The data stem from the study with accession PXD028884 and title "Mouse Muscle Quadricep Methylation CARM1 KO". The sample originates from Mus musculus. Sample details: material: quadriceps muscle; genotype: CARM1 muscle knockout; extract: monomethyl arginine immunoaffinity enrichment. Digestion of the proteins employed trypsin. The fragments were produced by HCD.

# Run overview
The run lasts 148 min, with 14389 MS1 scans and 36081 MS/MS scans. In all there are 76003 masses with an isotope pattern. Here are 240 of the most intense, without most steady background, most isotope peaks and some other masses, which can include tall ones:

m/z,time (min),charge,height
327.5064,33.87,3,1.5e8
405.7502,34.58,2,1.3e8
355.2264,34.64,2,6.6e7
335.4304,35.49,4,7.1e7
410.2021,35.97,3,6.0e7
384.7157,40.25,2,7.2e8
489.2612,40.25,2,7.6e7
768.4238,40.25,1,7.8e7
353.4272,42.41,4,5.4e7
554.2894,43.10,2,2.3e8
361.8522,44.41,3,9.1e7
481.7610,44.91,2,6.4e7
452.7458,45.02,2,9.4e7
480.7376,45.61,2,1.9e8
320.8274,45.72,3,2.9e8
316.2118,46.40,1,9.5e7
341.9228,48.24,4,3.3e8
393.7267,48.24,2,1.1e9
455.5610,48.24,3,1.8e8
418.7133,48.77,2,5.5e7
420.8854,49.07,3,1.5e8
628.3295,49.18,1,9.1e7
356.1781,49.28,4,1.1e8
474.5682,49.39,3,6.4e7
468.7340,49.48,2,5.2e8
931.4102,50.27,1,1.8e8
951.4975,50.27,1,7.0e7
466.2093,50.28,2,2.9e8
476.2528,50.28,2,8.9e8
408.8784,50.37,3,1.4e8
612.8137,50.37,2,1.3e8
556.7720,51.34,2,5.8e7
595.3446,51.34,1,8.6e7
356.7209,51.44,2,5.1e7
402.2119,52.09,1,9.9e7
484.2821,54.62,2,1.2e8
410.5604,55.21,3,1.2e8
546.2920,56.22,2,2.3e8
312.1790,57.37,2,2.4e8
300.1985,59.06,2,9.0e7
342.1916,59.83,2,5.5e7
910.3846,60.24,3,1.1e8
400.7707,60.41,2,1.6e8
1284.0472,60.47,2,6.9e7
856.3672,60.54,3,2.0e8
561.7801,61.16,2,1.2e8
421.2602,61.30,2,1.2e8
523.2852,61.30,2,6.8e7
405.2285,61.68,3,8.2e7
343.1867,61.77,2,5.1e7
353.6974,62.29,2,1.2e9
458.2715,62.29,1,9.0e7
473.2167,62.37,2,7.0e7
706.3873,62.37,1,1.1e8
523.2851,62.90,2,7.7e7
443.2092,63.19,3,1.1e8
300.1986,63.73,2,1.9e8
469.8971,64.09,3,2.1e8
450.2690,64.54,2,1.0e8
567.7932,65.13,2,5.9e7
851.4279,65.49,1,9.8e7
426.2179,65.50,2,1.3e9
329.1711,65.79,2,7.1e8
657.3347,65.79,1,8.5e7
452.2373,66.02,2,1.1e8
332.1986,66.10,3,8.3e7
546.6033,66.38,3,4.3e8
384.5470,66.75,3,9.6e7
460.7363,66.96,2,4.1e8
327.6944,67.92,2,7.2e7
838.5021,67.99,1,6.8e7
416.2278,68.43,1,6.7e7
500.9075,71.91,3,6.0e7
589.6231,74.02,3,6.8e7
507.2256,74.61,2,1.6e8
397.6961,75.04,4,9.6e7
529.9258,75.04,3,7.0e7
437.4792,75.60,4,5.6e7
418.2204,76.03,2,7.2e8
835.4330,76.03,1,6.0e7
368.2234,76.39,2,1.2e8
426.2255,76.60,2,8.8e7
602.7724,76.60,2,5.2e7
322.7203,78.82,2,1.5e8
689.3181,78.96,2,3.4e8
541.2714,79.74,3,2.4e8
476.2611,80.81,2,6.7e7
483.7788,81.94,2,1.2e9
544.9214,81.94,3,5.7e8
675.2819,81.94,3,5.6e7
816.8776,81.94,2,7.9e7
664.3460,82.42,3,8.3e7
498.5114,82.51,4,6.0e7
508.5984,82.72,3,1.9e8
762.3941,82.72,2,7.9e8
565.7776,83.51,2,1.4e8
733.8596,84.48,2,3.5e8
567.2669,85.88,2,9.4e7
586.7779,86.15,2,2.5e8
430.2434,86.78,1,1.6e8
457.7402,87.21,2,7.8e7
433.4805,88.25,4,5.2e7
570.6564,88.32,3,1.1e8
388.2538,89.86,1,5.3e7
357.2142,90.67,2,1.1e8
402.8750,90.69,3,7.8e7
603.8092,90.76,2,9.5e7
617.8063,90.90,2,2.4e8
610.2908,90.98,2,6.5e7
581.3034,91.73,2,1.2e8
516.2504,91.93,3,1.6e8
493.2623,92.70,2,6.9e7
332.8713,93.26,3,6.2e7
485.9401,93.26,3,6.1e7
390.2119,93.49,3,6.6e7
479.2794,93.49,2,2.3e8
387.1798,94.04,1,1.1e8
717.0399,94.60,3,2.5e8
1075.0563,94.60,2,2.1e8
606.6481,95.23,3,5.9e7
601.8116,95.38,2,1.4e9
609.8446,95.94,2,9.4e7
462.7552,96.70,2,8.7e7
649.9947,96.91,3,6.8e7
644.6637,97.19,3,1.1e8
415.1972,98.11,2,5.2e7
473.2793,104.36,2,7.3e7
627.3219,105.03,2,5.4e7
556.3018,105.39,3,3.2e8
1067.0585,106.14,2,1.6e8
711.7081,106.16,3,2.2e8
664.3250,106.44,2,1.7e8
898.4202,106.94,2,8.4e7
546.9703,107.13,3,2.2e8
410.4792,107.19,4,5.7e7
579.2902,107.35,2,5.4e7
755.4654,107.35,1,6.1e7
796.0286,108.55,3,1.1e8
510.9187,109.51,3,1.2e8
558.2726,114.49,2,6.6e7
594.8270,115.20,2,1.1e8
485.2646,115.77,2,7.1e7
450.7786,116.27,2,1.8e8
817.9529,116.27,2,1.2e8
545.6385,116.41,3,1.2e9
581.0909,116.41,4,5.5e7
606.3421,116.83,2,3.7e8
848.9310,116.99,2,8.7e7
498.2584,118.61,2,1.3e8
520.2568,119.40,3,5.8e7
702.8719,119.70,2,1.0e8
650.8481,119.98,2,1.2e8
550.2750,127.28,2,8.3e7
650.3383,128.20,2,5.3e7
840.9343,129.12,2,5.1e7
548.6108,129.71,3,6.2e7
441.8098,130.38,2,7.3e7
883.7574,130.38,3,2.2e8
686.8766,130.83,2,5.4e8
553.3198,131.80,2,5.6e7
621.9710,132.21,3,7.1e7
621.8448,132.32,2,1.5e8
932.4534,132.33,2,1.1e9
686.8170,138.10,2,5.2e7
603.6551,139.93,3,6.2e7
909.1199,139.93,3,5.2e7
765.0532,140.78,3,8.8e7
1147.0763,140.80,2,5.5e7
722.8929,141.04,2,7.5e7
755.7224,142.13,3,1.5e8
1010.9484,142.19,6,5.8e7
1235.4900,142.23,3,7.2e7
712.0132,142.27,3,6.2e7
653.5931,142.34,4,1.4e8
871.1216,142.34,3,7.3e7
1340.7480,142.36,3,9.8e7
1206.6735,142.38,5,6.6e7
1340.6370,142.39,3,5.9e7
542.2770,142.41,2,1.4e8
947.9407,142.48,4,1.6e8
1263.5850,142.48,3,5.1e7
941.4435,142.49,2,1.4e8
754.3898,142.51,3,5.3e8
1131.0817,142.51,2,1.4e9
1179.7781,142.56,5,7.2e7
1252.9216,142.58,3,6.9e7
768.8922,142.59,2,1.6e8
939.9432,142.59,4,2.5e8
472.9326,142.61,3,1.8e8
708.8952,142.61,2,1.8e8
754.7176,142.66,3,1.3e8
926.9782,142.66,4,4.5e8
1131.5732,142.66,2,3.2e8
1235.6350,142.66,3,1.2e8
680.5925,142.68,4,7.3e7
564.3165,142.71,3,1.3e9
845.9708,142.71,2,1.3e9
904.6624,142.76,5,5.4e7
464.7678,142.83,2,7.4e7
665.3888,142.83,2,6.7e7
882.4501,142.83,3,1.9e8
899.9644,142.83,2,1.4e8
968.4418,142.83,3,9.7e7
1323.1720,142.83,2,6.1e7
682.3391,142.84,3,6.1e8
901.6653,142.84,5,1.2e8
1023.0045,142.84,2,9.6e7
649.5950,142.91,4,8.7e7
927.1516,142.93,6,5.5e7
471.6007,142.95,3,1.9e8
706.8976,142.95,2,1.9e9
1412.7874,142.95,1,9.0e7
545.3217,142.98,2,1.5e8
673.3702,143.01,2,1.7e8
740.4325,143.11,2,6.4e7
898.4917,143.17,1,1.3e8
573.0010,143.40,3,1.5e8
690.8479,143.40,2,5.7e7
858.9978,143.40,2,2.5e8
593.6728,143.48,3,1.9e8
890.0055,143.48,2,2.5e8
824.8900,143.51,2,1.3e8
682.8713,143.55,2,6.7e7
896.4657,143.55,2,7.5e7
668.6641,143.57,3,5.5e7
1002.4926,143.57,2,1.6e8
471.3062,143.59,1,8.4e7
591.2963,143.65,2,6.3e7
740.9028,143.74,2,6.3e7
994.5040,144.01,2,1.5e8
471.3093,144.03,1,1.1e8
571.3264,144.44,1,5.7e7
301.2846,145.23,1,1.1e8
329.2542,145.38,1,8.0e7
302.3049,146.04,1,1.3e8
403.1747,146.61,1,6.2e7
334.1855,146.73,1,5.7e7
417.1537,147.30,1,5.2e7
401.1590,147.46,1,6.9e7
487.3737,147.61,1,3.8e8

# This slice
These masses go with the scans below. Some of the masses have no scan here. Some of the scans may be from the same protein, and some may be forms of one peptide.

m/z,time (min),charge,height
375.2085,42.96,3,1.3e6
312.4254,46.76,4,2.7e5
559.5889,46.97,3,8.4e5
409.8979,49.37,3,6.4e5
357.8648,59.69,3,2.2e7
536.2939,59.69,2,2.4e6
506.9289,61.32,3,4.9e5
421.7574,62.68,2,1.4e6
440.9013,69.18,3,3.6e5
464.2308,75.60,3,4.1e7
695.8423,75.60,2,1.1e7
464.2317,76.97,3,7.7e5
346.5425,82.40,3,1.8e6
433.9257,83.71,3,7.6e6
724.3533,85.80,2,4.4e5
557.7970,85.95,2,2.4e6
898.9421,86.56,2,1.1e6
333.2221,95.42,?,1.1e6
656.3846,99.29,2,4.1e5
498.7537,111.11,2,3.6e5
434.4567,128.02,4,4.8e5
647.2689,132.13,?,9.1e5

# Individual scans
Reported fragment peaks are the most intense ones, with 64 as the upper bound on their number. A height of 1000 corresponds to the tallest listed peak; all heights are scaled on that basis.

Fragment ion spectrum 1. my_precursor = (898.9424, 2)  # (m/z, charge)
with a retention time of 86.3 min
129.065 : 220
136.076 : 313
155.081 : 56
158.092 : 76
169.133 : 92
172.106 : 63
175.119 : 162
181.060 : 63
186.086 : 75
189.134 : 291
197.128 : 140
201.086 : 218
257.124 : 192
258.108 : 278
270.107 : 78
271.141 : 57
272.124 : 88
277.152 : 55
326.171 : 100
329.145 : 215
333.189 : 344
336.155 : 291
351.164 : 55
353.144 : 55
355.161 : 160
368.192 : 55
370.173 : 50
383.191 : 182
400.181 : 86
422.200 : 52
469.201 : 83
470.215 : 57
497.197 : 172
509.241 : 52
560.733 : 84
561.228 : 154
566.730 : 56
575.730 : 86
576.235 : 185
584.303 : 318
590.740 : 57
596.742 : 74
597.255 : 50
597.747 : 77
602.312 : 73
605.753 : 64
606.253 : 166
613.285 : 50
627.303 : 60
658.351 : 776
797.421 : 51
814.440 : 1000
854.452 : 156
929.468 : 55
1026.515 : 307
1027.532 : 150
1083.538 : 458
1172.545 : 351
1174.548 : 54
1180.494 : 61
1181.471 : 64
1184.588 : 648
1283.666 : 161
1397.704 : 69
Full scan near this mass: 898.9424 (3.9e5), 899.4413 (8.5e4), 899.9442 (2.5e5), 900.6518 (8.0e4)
First choice: GAEAANVTGPDGVPVEGSR(+14.02)
Confidence in the match: fair
Alternative assignments: none in contention
Fragment assignments: b2 at 129.065; internal GP at 155.081; internal AN-CO at 158.092; internal VP-CO at 169.133; y1-NH3 at 172.106; internal AN at 186.086; y1 at 189.134; internal VP at 197.128; internal AE at 201.086; internal AAN at 257.124; b3 at 258.108; internal GPD at 270.107; internal AEA at 272.124; internal PVE at 326.171; b4 at 329.145; y3 at 333.189; internal PVEG at 383.191; b5 at 400.181; b6-NH3 at 497.197; b7 at 613.285; y6 at 658.351; y8-NH3 at 797.421; y8 at 814.440; y9 at 929.468; y10 at 1026.515; y11 at 1083.538; y12 at 1184.588; y13 at 1283.666; y14 at 1397.704

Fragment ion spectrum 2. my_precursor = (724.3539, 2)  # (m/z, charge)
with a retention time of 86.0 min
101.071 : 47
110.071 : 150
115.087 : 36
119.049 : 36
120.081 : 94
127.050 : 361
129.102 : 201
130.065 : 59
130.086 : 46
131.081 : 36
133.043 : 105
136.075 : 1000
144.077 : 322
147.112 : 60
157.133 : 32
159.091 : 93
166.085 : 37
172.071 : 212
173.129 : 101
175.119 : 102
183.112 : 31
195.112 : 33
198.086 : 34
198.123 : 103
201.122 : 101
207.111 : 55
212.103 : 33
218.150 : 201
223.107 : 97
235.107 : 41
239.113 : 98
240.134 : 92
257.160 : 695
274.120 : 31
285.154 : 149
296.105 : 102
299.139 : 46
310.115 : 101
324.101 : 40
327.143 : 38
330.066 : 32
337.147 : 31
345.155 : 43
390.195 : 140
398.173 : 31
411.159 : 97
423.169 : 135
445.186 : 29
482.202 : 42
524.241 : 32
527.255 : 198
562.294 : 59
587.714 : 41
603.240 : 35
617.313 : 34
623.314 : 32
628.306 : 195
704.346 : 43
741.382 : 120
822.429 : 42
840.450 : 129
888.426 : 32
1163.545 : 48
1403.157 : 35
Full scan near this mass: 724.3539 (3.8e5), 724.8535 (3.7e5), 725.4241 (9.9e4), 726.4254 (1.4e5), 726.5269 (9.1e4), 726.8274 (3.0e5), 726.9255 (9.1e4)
First choice: (+57.02)-NIC(+57.02)YVITHGDAK
Confidence in the match: good
Alternative assignments: none in contention
Fragment assignments: Imm-H at 110.071; y1-H2O at 129.102; y1-NH3 at 130.086; Imm-C(cam) at 133.043; Imm-Y at 136.075; a1 at 144.077; y1 at 147.112; b1 at 172.071; y2-NH3 at 201.122; y2 at 218.150; internal TH at 239.113; a2 at 257.160; internal IC(+57.02) at 274.120; b2 at 285.154; internal C(+57.02)Y-CO at 296.105; internal HGD at 310.115; internal C(+57.02)Y at 324.101; y4 at 390.195; internal THGD at 411.159; internal C(+57.02)YV at 423.169; b3 at 445.186; y5 at 527.255; y6 at 628.306; y7 at 741.382; y8 at 840.450; y10 at 1163.545

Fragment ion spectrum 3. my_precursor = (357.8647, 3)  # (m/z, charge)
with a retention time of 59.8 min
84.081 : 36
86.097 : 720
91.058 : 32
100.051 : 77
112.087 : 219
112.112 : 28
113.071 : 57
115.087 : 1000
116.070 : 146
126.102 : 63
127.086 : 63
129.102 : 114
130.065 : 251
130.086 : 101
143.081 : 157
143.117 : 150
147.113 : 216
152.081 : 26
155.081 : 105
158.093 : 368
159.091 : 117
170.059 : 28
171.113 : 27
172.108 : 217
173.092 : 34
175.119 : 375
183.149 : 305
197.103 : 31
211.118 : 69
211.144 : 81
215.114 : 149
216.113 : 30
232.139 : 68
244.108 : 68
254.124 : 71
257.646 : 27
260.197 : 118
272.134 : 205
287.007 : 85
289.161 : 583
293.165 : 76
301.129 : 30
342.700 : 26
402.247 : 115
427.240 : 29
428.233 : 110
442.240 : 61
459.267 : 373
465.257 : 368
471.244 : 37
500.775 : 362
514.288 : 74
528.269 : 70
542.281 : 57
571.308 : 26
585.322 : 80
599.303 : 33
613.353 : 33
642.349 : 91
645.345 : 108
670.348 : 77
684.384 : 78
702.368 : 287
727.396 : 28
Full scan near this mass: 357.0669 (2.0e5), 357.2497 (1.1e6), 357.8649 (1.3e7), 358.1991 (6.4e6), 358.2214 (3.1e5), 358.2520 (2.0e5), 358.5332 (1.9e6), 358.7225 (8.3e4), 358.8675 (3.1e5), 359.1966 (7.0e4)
First choice: AAGR(+14.02)GWGLGGR
Confidence in the match: good
Alternative assignments: none in contention
Fragment assignments: Imm-L/I at 86.097; Imm-R-NH3 at 112.087; a2 at 115.087; b2 at 143.081; internal GL-CO at 143.117; y1-NH3 at 158.093; Imm-W at 159.091; internal GL at 171.113; a3 at 172.108; y1 at 175.119; y2-NH3 at 215.114; internal GW-CO at 216.113; y2 at 232.139; internal GW at 244.108; y3-NH3 at 272.134; y3 at 289.161; internal GWG at 301.129; y4 at 402.247; b5 at 427.240; y8-NH3++ at 428.233; y5-NH3 at 442.240; y5 at 459.267; y9++ at 465.257; internal GR(+14.02)GW at 471.244; y10++ at 500.775; y6 at 645.345; y7 at 702.368

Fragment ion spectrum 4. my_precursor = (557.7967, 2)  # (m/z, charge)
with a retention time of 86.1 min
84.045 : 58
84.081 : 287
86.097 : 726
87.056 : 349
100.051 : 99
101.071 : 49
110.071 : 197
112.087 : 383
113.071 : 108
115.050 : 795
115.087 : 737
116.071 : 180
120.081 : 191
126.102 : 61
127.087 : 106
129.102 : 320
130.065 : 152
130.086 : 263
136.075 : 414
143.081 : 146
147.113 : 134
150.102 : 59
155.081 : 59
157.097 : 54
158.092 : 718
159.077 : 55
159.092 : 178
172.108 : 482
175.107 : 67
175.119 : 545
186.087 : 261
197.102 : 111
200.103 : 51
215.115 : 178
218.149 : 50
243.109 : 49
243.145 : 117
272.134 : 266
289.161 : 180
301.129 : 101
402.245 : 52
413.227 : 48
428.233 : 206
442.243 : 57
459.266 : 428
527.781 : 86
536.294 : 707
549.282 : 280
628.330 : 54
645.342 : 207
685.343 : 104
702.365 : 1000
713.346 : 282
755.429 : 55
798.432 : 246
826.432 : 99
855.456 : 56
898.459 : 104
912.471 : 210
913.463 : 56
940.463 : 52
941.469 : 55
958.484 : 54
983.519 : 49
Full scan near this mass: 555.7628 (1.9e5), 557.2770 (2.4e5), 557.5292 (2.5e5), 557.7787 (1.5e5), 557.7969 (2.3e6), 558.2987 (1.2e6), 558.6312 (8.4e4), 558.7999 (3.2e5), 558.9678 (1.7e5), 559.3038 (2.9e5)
Compared with scan 3, the neutral mass is about 43.01 Da heavier. The peaks in common include scan 3's y1, y3, y4, y5, y6 and y7.
First choice: (+57.02)-AAGRGWGLGGR
Confidence in the match: fair
Alternative assignments: none in contention
Fragment assignments: Imm-L/I at 86.097; internal GG-CO at 87.056; a1 at 101.071; Imm-R-NH3 at 112.087; internal GG at 115.050; y1-NH3 at 158.092; Imm-W at 159.092; a2 at 172.108; y1 at 175.119; b2 at 200.103; y2-NH3 at 215.115; y3-NH3 at 272.134; y3 at 289.161; internal GWG at 301.129; y4 at 402.245; b4 at 413.227; y5-NH3 at 442.243; y5 at 459.266; precursor-NH3++ at 549.282; y6 at 645.342; y7-NH3 at 685.343; y7 at 702.365; b7 at 713.346; a8 at 798.432; b8 at 826.432; y9-NH3 at 898.459; b10 at 940.463; b10 13C at 941.469

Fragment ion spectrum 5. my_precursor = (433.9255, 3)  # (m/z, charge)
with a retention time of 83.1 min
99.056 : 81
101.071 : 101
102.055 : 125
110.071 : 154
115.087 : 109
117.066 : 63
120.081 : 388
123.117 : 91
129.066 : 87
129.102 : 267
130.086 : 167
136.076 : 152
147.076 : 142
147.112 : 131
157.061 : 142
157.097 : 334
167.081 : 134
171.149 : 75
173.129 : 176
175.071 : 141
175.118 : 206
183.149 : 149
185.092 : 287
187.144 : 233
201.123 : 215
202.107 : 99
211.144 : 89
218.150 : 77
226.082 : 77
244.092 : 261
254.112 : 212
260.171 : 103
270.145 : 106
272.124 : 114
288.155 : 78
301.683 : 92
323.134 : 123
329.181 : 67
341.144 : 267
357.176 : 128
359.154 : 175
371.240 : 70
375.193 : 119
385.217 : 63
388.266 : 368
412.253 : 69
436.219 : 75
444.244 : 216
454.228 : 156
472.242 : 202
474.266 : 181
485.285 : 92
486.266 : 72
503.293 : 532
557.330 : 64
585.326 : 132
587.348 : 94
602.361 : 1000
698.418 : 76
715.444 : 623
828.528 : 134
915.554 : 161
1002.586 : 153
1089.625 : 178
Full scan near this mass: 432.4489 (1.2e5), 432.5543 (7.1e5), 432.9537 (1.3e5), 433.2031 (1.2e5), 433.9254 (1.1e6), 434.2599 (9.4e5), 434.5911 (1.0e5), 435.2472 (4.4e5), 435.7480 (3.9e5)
First choice: LPSSSLLVDR(+14.02)AK
Confidence in the match: good
Alternative assignments: none in contention
Fragment assignments: y1-H2O at 129.102; y1-NH3 at 130.086; internal SS-CO at 147.076; y1 at 147.112; internal SS-H2O at 157.061; internal PS-CO at 157.097; internal PS-H2O at 167.081; internal SS at 175.071; a2 at 183.149; internal PS at 185.092; y2-NH3 at 201.123; b2 at 211.144; y2 at 218.150; internal PSS-H2O at 254.112; internal SSL-H2O at 270.145; internal PSS at 272.124; internal SSL at 288.155; y5++ at 301.683; internal PSSS at 359.154; y3-NH3 at 371.240; internal VDR(+14.02) at 385.217; y3 at 388.266; a5 at 444.244; b5-H2O at 454.228; b5 at 472.242; y4-H2O at 485.285; y4-NH3 at 486.266; y4 at 503.293; a6 at 557.330; b6 at 585.326; y5 at 602.361; y6 at 715.444; y7 at 828.528; y8 at 915.554; y9 at 1002.586; y10 at 1089.625

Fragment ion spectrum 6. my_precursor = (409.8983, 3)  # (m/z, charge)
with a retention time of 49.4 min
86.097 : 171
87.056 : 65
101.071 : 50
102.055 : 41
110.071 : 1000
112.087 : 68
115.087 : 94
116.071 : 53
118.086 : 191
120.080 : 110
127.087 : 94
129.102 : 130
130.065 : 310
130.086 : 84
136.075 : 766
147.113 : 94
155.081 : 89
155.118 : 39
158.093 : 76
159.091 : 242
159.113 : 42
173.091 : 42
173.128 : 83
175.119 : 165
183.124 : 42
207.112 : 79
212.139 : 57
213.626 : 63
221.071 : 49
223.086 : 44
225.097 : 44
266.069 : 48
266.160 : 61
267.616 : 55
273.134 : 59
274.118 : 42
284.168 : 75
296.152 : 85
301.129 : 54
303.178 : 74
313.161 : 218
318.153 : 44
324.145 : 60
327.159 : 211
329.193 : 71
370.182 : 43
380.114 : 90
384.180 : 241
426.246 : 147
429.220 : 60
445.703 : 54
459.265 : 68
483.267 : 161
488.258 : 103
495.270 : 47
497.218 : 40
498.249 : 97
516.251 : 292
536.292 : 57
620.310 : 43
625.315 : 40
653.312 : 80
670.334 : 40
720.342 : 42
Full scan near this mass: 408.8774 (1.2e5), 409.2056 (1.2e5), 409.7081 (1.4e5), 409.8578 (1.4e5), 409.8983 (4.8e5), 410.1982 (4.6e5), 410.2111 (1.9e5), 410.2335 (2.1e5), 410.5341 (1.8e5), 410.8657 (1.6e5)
First choice: RAAGR(+14.02)GWGLGGR
Confidence in the match: speculative
Alternative assignments: none in contention
Fragment assignments: Imm-L/I at 86.097; Imm-R-NH3 at 112.087; y1-NH3 at 158.093; Imm-W at 159.091; y1 at 175.119; y5 at 459.265; y11++ at 536.292

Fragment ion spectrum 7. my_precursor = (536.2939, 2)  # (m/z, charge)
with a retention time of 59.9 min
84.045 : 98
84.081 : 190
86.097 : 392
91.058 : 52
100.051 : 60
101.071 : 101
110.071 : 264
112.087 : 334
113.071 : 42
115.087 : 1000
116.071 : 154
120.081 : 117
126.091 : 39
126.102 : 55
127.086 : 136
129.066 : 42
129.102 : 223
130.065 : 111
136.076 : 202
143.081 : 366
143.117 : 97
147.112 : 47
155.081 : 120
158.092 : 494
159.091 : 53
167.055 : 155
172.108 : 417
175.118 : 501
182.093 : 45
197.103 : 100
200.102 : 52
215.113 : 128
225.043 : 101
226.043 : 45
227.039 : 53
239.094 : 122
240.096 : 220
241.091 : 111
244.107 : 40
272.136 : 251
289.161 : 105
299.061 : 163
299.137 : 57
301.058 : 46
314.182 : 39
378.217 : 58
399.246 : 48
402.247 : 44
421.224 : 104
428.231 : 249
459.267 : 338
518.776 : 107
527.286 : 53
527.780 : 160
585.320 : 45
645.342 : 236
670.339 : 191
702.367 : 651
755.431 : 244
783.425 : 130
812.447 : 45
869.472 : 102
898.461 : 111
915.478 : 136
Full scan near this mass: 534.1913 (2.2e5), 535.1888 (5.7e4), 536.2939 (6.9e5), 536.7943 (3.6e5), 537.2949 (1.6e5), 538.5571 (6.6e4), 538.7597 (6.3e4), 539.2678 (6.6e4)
Same neutral mass as scan 3, in a different charge state and at about the same time. The peaks in common include scan 3's b2, y1, y3, y4, y5, y6 and y7.
First choice: AAGR(+14.02)GWGLGGR
Confidence in the match: good
Alternative assignments: none in contention
Fragment assignments: Imm-L/I at 86.097; internal AG-CO at 101.071; Imm-R-NH3 at 112.087; a2 at 115.087; internal AG at 129.066; b2 at 143.081; y1-NH3 at 158.092; Imm-W at 159.091; a3 at 172.108; y1 at 175.118; b3-H2O at 182.093; b3 at 200.102; y2-NH3 at 215.113; internal GW at 244.107; y3-NH3 at 272.136; y3 at 289.161; y4 at 402.247; y8-NH3++ at 428.231; y5 at 459.267; precursor-H2O++ at 527.286; precursor-NH3++ at 527.780; y6 at 645.342; b7 at 670.339; y7 at 702.367; a8 at 755.431; b8 at 783.425

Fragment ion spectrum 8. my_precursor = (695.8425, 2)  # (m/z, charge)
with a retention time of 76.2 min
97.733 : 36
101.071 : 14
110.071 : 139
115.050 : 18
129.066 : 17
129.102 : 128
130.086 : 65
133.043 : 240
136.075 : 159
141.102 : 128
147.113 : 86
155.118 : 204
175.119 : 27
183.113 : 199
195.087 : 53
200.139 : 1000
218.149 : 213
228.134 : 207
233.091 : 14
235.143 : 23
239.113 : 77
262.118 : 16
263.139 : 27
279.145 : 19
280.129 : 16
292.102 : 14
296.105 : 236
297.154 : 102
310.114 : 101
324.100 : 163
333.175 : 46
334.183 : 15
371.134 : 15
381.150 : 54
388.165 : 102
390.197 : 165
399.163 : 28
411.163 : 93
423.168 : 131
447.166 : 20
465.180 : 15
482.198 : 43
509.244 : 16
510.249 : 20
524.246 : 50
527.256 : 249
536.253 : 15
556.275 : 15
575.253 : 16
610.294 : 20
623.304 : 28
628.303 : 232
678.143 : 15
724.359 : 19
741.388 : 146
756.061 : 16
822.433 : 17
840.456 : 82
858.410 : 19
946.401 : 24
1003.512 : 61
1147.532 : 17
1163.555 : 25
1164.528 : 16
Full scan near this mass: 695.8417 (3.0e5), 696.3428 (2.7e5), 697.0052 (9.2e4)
Compared with scan 2, this peptide measures about 57.02 Da lighter. Shared peaks include scan 2's y1, y2, y4, y5, y6, y7, y8 and y10. Shifted by that mass: that scan's b2 to 228.134, b3 to 388.165.
First choice: NIC(+57.02)YVITHGDAK
Confidence in the match: firm
Alternative assignments: none in contention
Fragment assignments: Imm-H at 110.071; y1-H2O at 129.102; y1-NH3 at 130.086; Imm-C(cam) at 133.043; Imm-Y at 136.075; y1 at 147.113; internal HG at 195.087; a2 at 200.139; y2 at 218.149; b2 at 228.134; internal YV-CO at 235.143; internal TH at 239.113; internal YV at 263.139; internal C(+57.02)Y-CO at 296.105; internal HGD at 310.114; internal C(+57.02)Y at 324.100; y3 at 333.175; b3-NH3 at 371.134; internal HGDA at 381.150; b3 at 388.165; y4 at 390.197; internal THGD at 411.163; internal C(+57.02)YV at 423.168; y5-H2O at 509.244; y5 at 527.256; internal IC(+57.02)YV at 536.253; y6-H2O at 610.294; y6 at 628.303; y7-NH3 at 724.359; y7 at 741.388; y8 at 840.456; y9 at 1003.512; y10 at 1163.555

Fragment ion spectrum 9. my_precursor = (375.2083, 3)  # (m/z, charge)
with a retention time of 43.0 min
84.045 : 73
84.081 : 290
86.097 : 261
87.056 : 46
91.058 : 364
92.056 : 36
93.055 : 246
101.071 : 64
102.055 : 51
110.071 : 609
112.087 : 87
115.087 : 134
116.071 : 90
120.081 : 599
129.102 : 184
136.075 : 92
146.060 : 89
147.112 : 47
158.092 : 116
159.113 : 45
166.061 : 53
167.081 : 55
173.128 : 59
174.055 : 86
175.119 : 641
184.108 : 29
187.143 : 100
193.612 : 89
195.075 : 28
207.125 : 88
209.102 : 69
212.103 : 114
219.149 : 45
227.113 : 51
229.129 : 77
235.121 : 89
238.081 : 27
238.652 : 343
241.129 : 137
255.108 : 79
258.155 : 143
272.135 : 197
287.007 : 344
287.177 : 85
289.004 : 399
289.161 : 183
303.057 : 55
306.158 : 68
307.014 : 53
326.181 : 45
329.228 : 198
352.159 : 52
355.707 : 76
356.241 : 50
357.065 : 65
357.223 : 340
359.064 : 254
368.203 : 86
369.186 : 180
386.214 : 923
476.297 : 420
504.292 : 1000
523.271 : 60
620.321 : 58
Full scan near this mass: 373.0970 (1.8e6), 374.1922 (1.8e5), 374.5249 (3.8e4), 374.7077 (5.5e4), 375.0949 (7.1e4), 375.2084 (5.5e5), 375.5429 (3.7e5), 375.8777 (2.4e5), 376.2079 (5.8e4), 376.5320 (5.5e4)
First choice: SR(+14.02)VFPHPNR
Confidence in the match: good
Alternative assignments: none in contention
Fragment assignments: Imm-N at 87.056; Imm-H at 110.071; Imm-R-NH3 at 112.087; Imm-F at 120.081; y1-NH3 at 158.092; y1 at 175.119; internal PN-CO at 184.108; y3++ at 193.612; internal PN at 212.103; b2-NH3 at 241.129; b2 at 258.155; y2-NH3 at 272.135; y2 at 289.161; a3 at 329.228; b3 at 357.223; y3-H2O at 368.203; y3-NH3 at 369.186; y3 at 386.214; a4 at 476.297; b4 at 504.292; y4 at 523.271; y5 at 620.321

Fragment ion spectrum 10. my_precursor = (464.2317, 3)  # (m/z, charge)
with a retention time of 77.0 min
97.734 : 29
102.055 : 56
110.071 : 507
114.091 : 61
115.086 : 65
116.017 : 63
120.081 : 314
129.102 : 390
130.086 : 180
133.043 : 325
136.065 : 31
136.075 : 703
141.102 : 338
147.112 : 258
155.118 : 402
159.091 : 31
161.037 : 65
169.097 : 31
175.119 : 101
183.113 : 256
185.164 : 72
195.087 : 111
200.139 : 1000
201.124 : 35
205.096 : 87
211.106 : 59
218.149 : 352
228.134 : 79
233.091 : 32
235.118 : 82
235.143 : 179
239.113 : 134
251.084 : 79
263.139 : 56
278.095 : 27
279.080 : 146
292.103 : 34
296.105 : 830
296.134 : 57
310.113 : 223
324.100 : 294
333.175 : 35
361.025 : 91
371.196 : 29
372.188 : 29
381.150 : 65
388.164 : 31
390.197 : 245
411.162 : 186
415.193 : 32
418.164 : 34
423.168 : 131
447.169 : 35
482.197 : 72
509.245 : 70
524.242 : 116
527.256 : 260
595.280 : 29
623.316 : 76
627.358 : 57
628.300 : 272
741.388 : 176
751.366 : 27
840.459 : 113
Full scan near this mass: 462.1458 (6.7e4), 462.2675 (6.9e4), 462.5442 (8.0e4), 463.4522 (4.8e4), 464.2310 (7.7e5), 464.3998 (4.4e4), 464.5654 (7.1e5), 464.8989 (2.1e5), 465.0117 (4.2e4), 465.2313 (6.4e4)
The same neutral mass as scan 8, in a different charge state. Recurring here: scan 8's y1, y2, y3, y4, y5, y6, y7 and y8.
First choice: NIC(+57.02)YVITHGDAK
Confidence in the match: firm
Alternative assignments: none in contention
Fragment assignments: Imm-H at 110.071; y1-H2O at 129.102; y1-NH3 at 130.086; Imm-C(cam) at 133.043; Imm-Y at 136.075; y1 at 147.112; internal HG at 195.087; a2 at 200.139; y2-NH3 at 201.124; b2-NH3 at 211.106; y2 at 218.149; b2 at 228.134; internal YV-CO at 235.143; internal TH at 239.113; internal YV at 263.139; internal C(+57.02)Y-CO at 296.105; internal THG at 296.134; internal HGD at 310.113; internal C(+57.02)Y at 324.100; y3 at 333.175; y7++ at 371.196; y4-H2O at 372.188; internal HGDA at 381.150; b3 at 388.164; y4 at 390.197; internal THGD at 411.162; internal C(+57.02)YV at 423.168; y5-H2O at 509.245; y5 at 527.256; y6 at 628.300; y7 at 741.388; y8 at 840.459

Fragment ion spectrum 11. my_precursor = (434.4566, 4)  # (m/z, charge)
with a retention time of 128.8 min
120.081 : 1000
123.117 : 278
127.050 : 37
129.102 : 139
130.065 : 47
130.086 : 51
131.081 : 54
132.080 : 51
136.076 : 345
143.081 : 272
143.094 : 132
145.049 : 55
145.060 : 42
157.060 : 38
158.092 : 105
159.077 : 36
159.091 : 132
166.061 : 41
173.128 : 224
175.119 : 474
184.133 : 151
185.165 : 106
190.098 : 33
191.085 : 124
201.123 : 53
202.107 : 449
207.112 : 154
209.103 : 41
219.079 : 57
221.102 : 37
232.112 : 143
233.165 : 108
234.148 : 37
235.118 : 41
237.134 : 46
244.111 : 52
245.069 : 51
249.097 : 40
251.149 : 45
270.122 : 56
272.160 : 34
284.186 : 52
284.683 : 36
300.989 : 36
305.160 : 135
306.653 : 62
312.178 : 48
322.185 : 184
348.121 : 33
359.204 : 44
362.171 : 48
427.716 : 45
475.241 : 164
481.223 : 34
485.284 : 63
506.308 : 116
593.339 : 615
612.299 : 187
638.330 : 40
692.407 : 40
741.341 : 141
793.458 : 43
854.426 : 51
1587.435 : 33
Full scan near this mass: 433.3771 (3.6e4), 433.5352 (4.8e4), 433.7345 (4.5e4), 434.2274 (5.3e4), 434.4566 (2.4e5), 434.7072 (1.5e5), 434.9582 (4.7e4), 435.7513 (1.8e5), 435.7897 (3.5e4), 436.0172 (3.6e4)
First choice: SMEWFTVIEHYHR
Confidence in the match: firm
Alternative assignments: none in contention
Fragment assignments: Imm-F at 120.081; Imm-Y at 136.076; y1-NH3 at 158.092; Imm-W at 159.091; y1 at 175.119; a2 at 191.085; b2 at 219.079; y4++ at 306.653; y2 at 312.178; b3 at 348.121; y5-H2O++ at 362.171; y6++ at 427.716; y3 at 475.241; y4 at 612.299; y5 at 741.341; y6 at 854.426
Probable second peptide in the scan: GSSFQTVSALFR (3+, m/z 433.89): b2 at 145.060; y2 at 322.185; y4 at 506.308; y5 at 593.339; y6 at 692.407; y7 at 793.458

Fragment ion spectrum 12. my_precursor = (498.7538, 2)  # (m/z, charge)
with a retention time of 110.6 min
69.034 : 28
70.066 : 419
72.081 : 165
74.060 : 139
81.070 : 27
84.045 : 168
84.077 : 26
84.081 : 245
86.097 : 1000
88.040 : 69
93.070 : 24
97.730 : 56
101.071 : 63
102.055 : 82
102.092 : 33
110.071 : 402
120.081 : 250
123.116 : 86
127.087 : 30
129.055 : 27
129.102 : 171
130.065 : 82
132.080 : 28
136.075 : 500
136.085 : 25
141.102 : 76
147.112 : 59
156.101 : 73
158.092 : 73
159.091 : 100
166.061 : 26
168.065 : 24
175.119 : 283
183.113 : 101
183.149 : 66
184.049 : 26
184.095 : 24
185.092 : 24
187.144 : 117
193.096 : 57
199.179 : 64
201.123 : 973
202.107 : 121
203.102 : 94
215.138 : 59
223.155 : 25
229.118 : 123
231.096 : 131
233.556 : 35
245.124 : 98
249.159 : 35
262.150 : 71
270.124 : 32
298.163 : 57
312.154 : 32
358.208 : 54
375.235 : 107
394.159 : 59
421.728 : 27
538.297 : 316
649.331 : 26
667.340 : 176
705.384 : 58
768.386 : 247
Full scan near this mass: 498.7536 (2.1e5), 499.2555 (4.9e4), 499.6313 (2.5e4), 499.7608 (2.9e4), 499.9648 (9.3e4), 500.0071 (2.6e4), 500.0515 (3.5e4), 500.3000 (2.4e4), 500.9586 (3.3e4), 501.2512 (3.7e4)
First choice: DLTEYLSR
Confidence in the match: firm
Alternative assignments: none in contention
Fragment assignments: Imm-T at 74.060; Imm-E-H2O at 84.045; Imm-L/I at 86.097; a1 at 88.040; Imm-E at 102.055; Imm-Y at 136.075; y1-NH3 at 158.092; y1 at 175.119; internal LT-CO at 187.144; a2 at 201.123; internal TE-CO at 203.102; internal LT at 215.138; b2 at 229.118; internal TE at 231.096; y2-NH3 at 245.124; y2 at 262.150; b3-H2O at 312.154; y3-NH3 at 358.208; y3 at 375.235; internal TEY at 394.159; y4 at 538.297; y5-H2O at 649.331; y5 at 667.340; y6 at 768.386

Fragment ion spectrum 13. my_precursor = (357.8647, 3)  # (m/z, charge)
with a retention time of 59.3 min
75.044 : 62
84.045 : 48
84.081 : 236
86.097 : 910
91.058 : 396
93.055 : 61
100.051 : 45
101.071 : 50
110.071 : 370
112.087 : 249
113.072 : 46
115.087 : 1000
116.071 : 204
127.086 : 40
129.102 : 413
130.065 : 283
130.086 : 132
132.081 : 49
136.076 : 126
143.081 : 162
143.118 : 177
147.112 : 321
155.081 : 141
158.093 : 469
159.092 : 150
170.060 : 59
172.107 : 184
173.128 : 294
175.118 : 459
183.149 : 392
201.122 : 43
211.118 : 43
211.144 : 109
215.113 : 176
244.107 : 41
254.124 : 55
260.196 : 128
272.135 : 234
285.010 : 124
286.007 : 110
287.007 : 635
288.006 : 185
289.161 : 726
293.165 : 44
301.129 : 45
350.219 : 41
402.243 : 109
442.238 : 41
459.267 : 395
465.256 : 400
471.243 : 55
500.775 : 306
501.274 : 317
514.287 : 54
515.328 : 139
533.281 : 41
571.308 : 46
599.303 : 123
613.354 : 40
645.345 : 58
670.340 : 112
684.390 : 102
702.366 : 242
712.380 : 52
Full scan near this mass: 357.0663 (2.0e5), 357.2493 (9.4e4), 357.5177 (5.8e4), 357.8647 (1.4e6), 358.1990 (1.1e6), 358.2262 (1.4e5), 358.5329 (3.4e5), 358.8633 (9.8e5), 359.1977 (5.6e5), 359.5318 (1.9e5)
The same precursor as scan 3. Recurring here: scan 3's y1, y3, y4, y5, y6, y7, y9++ and y10++.
First choice: AAGR(+14.02)GWGLGGR
Confidence in the match: good
Alternative assignments: none in contention
Fragment assignments: Imm-L/I at 86.097; Imm-R-NH3 at 112.087; a2 at 115.087; b2 at 143.081; y1-NH3 at 158.093; Imm-W at 159.092; a3 at 172.107; y1 at 175.118; y2-NH3 at 215.113; internal GW at 244.107; y3-NH3 at 272.135; y3 at 289.161; internal GWG at 301.129; y4 at 402.243; y5-NH3 at 442.238; y5 at 459.267; y9++ at 465.256; internal GR(+14.02)GW at 471.243; y10++ at 500.775; y10++ 13C at 501.274; y6 at 645.345; b7 at 670.340; y7 at 702.366

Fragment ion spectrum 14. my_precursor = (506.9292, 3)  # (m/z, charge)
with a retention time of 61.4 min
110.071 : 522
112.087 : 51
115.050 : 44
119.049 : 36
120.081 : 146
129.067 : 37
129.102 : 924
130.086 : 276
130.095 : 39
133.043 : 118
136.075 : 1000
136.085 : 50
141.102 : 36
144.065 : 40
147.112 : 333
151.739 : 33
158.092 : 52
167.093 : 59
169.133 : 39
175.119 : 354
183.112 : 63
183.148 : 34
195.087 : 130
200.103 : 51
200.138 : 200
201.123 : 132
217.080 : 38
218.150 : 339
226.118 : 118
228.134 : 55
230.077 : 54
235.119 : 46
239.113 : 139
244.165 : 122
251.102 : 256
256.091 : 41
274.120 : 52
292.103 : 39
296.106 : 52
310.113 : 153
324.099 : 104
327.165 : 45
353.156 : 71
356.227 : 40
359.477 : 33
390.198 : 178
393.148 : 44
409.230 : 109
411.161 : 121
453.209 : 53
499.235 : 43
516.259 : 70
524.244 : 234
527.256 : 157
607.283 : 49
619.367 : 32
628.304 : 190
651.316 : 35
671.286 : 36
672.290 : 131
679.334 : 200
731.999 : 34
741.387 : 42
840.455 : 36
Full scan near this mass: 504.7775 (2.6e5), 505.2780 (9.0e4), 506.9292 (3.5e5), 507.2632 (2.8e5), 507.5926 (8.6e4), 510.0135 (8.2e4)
Against scan 2, the neutral mass is about 71.07 Da heavier. Shared peaks include scan 2's y1, y2, y4, y5, y6, y7 and y8. Shifted by that mass: scan 2's b2 to 356.227 (b3 here), b3 to 516.259 (b4 here).
First choice: KNIC(+57.02)YVITHGDAK
Confidence in the match: firm
Alternative assignments: none in contention
Fragment assignments: Imm-H at 110.071; y1-H2O at 129.102; y1-NH3 at 130.086; Imm-C(cam) at 133.043; Imm-Y at 136.075; y1 at 147.112; y3++ at 167.093; internal HG at 195.087; y2-H2O at 200.138; y2-NH3 at 201.123; y2 at 218.150; b2-NH3 at 226.118; internal NI at 228.134; internal TH at 239.113; internal IC(+57.02) at 274.120; internal C(+57.02)Y-CO at 296.106; internal HGD at 310.113; internal C(+57.02)Y at 324.099; b3 at 356.227; y4 at 390.198; internal THGD at 411.161; b4-NH3 at 499.235; b4 at 516.259; y5 at 527.256; y6 at 628.304; b11++ at 651.316; y7 at 741.387; y8 at 840.455

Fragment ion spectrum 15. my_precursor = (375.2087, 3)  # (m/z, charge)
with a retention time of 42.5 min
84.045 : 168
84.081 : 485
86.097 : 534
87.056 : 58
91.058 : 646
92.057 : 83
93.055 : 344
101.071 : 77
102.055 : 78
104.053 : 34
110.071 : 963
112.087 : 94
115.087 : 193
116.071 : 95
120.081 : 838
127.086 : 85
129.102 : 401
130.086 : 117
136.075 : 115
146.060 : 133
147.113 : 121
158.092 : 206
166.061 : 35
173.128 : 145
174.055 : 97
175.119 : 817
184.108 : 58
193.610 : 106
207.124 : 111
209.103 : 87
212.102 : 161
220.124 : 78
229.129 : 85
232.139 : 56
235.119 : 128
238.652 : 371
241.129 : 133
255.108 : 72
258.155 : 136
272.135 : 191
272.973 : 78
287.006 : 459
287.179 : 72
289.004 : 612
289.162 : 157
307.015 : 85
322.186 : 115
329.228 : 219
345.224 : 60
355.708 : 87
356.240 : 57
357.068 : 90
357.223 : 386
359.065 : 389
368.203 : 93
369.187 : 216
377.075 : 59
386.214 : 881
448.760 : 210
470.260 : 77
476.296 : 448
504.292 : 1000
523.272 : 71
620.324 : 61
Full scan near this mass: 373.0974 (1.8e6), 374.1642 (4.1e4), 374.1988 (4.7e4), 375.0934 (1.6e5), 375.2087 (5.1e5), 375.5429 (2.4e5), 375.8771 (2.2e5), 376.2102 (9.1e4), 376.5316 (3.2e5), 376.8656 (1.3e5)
Same precursor as scan 9. The peaks in common include scan 9's b3, b4, y1, y2, y3, y3++, y4 and y5.
First choice: SR(+14.02)VFPHPNR
Confidence in the match: good
Alternative assignments: none in contention
Fragment assignments: Imm-N at 87.056; Imm-H at 110.071; Imm-R-NH3 at 112.087; Imm-F at 120.081; y1-NH3 at 158.092; y1 at 175.119; internal PN-CO at 184.108; y3++ at 193.610; internal PH-CO at 207.124; internal PN at 212.102; internal PH at 235.119; b2-NH3 at 241.129; b2 at 258.155; y2-NH3 at 272.135; y2 at 289.162; a3 at 329.228; b3 at 357.223; y3-H2O at 368.203; y3-NH3 at 369.187; y3 at 386.214; a4 at 476.296; b4 at 504.292; y4 at 523.272; y5 at 620.324

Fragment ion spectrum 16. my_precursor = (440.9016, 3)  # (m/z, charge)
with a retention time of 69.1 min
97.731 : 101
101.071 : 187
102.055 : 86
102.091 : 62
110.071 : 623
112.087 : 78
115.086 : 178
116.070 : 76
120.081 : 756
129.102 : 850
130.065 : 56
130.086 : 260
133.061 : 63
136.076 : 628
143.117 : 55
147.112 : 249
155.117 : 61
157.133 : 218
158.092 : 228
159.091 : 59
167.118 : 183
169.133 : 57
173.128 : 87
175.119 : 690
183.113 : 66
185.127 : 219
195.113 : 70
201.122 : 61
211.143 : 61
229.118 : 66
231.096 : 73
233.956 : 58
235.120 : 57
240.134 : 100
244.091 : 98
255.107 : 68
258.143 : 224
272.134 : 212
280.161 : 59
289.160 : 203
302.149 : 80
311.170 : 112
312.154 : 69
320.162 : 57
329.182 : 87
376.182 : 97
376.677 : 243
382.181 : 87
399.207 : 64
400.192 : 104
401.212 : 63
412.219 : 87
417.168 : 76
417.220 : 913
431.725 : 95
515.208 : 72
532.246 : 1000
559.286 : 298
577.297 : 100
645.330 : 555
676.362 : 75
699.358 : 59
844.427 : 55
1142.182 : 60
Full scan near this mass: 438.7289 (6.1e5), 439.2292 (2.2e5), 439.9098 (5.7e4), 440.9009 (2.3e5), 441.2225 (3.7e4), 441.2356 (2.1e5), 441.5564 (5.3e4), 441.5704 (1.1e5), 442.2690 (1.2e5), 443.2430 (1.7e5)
First choice: KEAFTVIDQNR
Confidence in the match: firm
Alternative assignments: none in contention
Fragment assignments: Imm-Q at 101.071; Imm-E at 102.055; Imm-R-NH3 at 112.087; Imm-F at 120.081; y1-NH3 at 158.092; internal TV-CO at 173.128; y1 at 175.119; internal TV-H2O at 183.113; internal TV at 201.122; internal ID at 229.118; b2-H2O at 240.134; internal DQ at 244.091; b2 at 258.143; y2-NH3 at 272.134; y2 at 289.160; internal AFT-H2O at 302.149; b3-H2O at 311.170; b3-NH3 at 312.154; internal AFT at 320.162; b3 at 329.182; y3-H2O at 399.207; y3-NH3 at 400.192; y3 at 417.220; y4 at 532.246; b5-H2O at 559.286; b5 at 577.297; y5 at 645.330; b6 at 676.362

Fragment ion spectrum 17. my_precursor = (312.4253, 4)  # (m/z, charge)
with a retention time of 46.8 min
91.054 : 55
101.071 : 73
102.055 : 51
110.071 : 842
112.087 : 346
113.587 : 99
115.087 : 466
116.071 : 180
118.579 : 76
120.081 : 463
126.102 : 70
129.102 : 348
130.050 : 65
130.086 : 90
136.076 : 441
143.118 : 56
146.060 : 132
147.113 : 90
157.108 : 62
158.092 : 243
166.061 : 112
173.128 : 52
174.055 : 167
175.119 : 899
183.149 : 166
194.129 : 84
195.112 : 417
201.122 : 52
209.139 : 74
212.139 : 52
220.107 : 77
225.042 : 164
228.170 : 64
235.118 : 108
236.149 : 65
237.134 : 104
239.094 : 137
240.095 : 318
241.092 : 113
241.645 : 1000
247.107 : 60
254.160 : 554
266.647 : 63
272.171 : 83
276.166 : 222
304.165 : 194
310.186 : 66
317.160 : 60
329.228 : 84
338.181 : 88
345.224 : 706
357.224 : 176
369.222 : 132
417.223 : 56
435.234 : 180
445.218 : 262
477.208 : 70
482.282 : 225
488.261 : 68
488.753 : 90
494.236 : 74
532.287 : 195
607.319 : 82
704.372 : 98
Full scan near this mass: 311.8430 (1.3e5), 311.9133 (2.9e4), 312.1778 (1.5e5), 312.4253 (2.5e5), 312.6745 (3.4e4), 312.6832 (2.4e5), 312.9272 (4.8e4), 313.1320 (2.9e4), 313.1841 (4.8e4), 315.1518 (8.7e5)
First choice: RPQYR(+14.02)PPYR
Confidence in the match: fair
Alternative assignments: R(+14.02)PQYRPPYR - speculative
The fragments leave the site open.
Fragment assignments (top candidate): Imm-Q at 101.071; Imm-R-NH3 at 112.087; b2-H2O++ at 118.579; Imm-Y at 136.076; y1-H2O at 157.108; y1-NH3 at 158.092; y1 at 175.119; b2-H2O at 236.149; b2-NH3 at 237.134; b2 at 254.160; y4++ at 266.647; y2 at 338.181; y3-H2O at 417.223; y3 at 435.234; y7-NH3++ at 488.753; y4 at 532.287

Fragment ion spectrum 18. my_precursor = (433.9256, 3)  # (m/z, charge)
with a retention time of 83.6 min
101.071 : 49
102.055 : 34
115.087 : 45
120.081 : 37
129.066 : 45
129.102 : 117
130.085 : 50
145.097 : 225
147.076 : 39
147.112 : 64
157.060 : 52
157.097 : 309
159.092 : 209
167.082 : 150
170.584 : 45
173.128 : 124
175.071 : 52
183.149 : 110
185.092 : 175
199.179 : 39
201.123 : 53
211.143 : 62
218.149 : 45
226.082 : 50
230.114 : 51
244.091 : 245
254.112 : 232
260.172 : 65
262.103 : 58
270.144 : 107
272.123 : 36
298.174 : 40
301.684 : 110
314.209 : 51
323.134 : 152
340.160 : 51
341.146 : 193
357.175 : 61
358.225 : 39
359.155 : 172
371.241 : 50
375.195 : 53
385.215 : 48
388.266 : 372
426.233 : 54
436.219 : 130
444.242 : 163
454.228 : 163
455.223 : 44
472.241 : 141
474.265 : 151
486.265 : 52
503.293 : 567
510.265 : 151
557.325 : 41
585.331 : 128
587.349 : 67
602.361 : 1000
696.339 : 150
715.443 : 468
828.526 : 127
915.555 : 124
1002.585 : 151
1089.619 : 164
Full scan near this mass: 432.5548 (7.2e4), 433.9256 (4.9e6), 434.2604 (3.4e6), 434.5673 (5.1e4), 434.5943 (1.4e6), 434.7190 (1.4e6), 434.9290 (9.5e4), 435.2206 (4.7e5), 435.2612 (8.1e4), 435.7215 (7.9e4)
Same precursor as scan 5. Recurring here: scan 5's y4, y5, y5++, y6, y7, y8, y9 and y10.
First choice: LPSSSLLVDR(+14.02)AK
Confidence in the match: good
Alternative assignments: none in contention
Fragment assignments: y1-H2O at 129.102; y1-NH3 at 130.085; internal SS-CO at 147.076; y1 at 147.112; internal SS-H2O at 157.060; internal PS-CO at 157.097; internal PS-H2O at 167.082; internal SS at 175.071; a2 at 183.149; internal PS at 185.092; y2-NH3 at 201.123; b2 at 211.143; y2 at 218.149; internal SSS-H2O at 244.091; internal PSS-H2O at 254.112; internal SSS at 262.103; internal PSS at 272.123; b3 at 298.174; y5++ at 301.684; internal SLL at 314.209; y6++ at 358.225; internal PSSS at 359.155; y3-NH3 at 371.241; y3 at 388.266; a5 at 444.242; b5-H2O at 454.228; b5 at 472.241; y4-NH3 at 486.265; y4 at 503.293; a6 at 557.325; b6 at 585.331; y5 at 602.361; y6 at 715.443; y7 at 828.526; y8 at 915.555; y9 at 1002.585; y10 at 1089.619

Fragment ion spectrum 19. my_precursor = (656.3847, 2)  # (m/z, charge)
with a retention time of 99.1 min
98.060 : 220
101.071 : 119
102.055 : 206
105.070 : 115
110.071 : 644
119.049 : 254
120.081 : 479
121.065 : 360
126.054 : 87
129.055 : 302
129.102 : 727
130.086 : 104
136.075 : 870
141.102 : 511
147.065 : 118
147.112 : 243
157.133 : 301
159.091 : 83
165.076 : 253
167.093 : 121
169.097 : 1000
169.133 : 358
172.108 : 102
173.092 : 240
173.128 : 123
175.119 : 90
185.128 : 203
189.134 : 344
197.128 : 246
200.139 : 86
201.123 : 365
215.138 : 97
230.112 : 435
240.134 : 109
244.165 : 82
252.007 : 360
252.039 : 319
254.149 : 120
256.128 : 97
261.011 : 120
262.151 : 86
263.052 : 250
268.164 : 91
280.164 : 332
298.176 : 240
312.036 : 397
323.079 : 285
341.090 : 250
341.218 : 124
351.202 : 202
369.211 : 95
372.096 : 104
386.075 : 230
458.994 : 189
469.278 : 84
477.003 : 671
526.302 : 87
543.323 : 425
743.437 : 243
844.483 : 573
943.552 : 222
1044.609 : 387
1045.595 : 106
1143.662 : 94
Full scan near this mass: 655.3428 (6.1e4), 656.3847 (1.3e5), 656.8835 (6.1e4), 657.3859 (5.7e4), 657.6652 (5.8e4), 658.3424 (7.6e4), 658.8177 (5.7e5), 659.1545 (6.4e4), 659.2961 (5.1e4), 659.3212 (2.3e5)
First choice: APVTVTSLPASVR(+14.02)
Confidence in the match: good
Alternative assignments: none in contention
Fragment assignments: a2 at 141.102; b2 at 169.097; y1-NH3 at 172.108; y1 at 189.134; internal PAS at 256.128; b3 at 268.164; internal PVT-H2O at 280.164; internal PVT at 298.176; a4 at 341.218; b4-H2O at 351.202; b4 at 369.211; y5 at 543.323; y7 at 743.437; y8 at 844.483; y9 at 943.552; y10 at 1044.609; y11 at 1143.662

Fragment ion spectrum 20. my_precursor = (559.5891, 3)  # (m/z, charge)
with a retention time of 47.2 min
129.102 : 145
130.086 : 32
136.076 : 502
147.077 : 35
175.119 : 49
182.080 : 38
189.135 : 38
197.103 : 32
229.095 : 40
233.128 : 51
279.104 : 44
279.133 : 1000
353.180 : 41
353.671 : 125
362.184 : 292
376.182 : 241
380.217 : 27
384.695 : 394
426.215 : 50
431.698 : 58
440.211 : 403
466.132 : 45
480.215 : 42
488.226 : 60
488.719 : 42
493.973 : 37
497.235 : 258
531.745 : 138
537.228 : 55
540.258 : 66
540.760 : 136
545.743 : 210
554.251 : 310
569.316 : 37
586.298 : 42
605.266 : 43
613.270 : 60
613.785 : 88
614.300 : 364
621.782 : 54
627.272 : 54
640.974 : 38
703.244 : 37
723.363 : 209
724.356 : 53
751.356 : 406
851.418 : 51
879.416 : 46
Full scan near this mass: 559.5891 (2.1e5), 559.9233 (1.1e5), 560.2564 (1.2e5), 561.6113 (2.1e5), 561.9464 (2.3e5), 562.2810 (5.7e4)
First choice: ASR(+14.02)GGGNHQNNYQPY
Confidence in the match: fair
Alternative assignments: none in contention
Fragment assignments: Imm-Y at 136.076; y1 at 182.080; internal NN at 229.095; y2 at 279.133; b8++ at 376.182; b9-NH3++ at 431.698; b9++ at 440.211; b10-H2O++ at 488.226; b10-NH3++ at 488.719; b10++ at 497.235; b11-NH3++ at 545.743; b11++ at 554.251; b7 at 614.300; b12-NH3++ at 627.272; a8 at 723.363; b8 at 751.356; a9 at 851.418; b9 at 879.416

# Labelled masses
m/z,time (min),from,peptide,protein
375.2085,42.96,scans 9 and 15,SR(+14.02)VFPHPNR,Ybx3
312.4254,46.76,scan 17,RPQYR(+14.02)PPYR (site uncertain),Ybx3
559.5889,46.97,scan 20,ASR(+14.02)GGGNHQNNYQPY (uncertain),"Hnrnpdl, if the peptide is right"
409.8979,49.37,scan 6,RAAGR(+14.02)GWGLGGR (only a guess),"Alpk3, if the peptide is right"
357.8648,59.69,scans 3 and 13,AAGR(+14.02)GWGLGGR,Alpk3
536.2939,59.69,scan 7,AAGR(+14.02)GWGLGGR,Alpk3
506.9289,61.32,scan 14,KNIC(+57.02)YVITHGDAK,Myl11
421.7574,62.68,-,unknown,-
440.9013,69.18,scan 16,KEAFTVIDQNR,Myl11
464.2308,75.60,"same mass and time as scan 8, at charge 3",NIC(+57.02)YVITHGDAK,Myl11
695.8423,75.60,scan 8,NIC(+57.02)YVITHGDAK,Myl11
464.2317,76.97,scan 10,NIC(+57.02)YVITHGDAK,Myl11
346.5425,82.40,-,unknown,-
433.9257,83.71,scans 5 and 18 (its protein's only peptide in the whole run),LPSSSLLVDR(+14.02)AK,Stbd1 (rests on one peptide)
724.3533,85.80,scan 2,(+57.02)-NIC(+57.02)YVITHGDAK,Myl11
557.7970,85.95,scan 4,(+57.02)-AAGRGWGLGGR (uncertain),"Alpk3, if the peptide is right"
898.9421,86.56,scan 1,GAEAANVTGPDGVPVEGSR(+14.02) (uncertain),"Ybx3, if the peptide is right"
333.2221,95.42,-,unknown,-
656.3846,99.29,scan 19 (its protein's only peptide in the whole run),APVTVTSLPASVR(+14.02),Hcfc1 (rests on one peptide)
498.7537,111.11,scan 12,DLTEYLSR,Hnrnpdl
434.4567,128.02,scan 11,SMEWFTVIEHYHR,Mybpc1
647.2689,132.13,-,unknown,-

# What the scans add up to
- Scans 2, 8, 10, 14 and 16: 3 peptides of Myosin regulatory light chain 11 (Myl11, P97457). These scans cover residues 31-41 and 154-166 of its 169 residues.
- Scans 9, 15 and 17: 2 peptides of Y-box-binding protein 3 (Ybx3, Q9JKB3). These scans cover residues 217-225 and 242-250 of its 361 residues. Scan 1 may belong here too.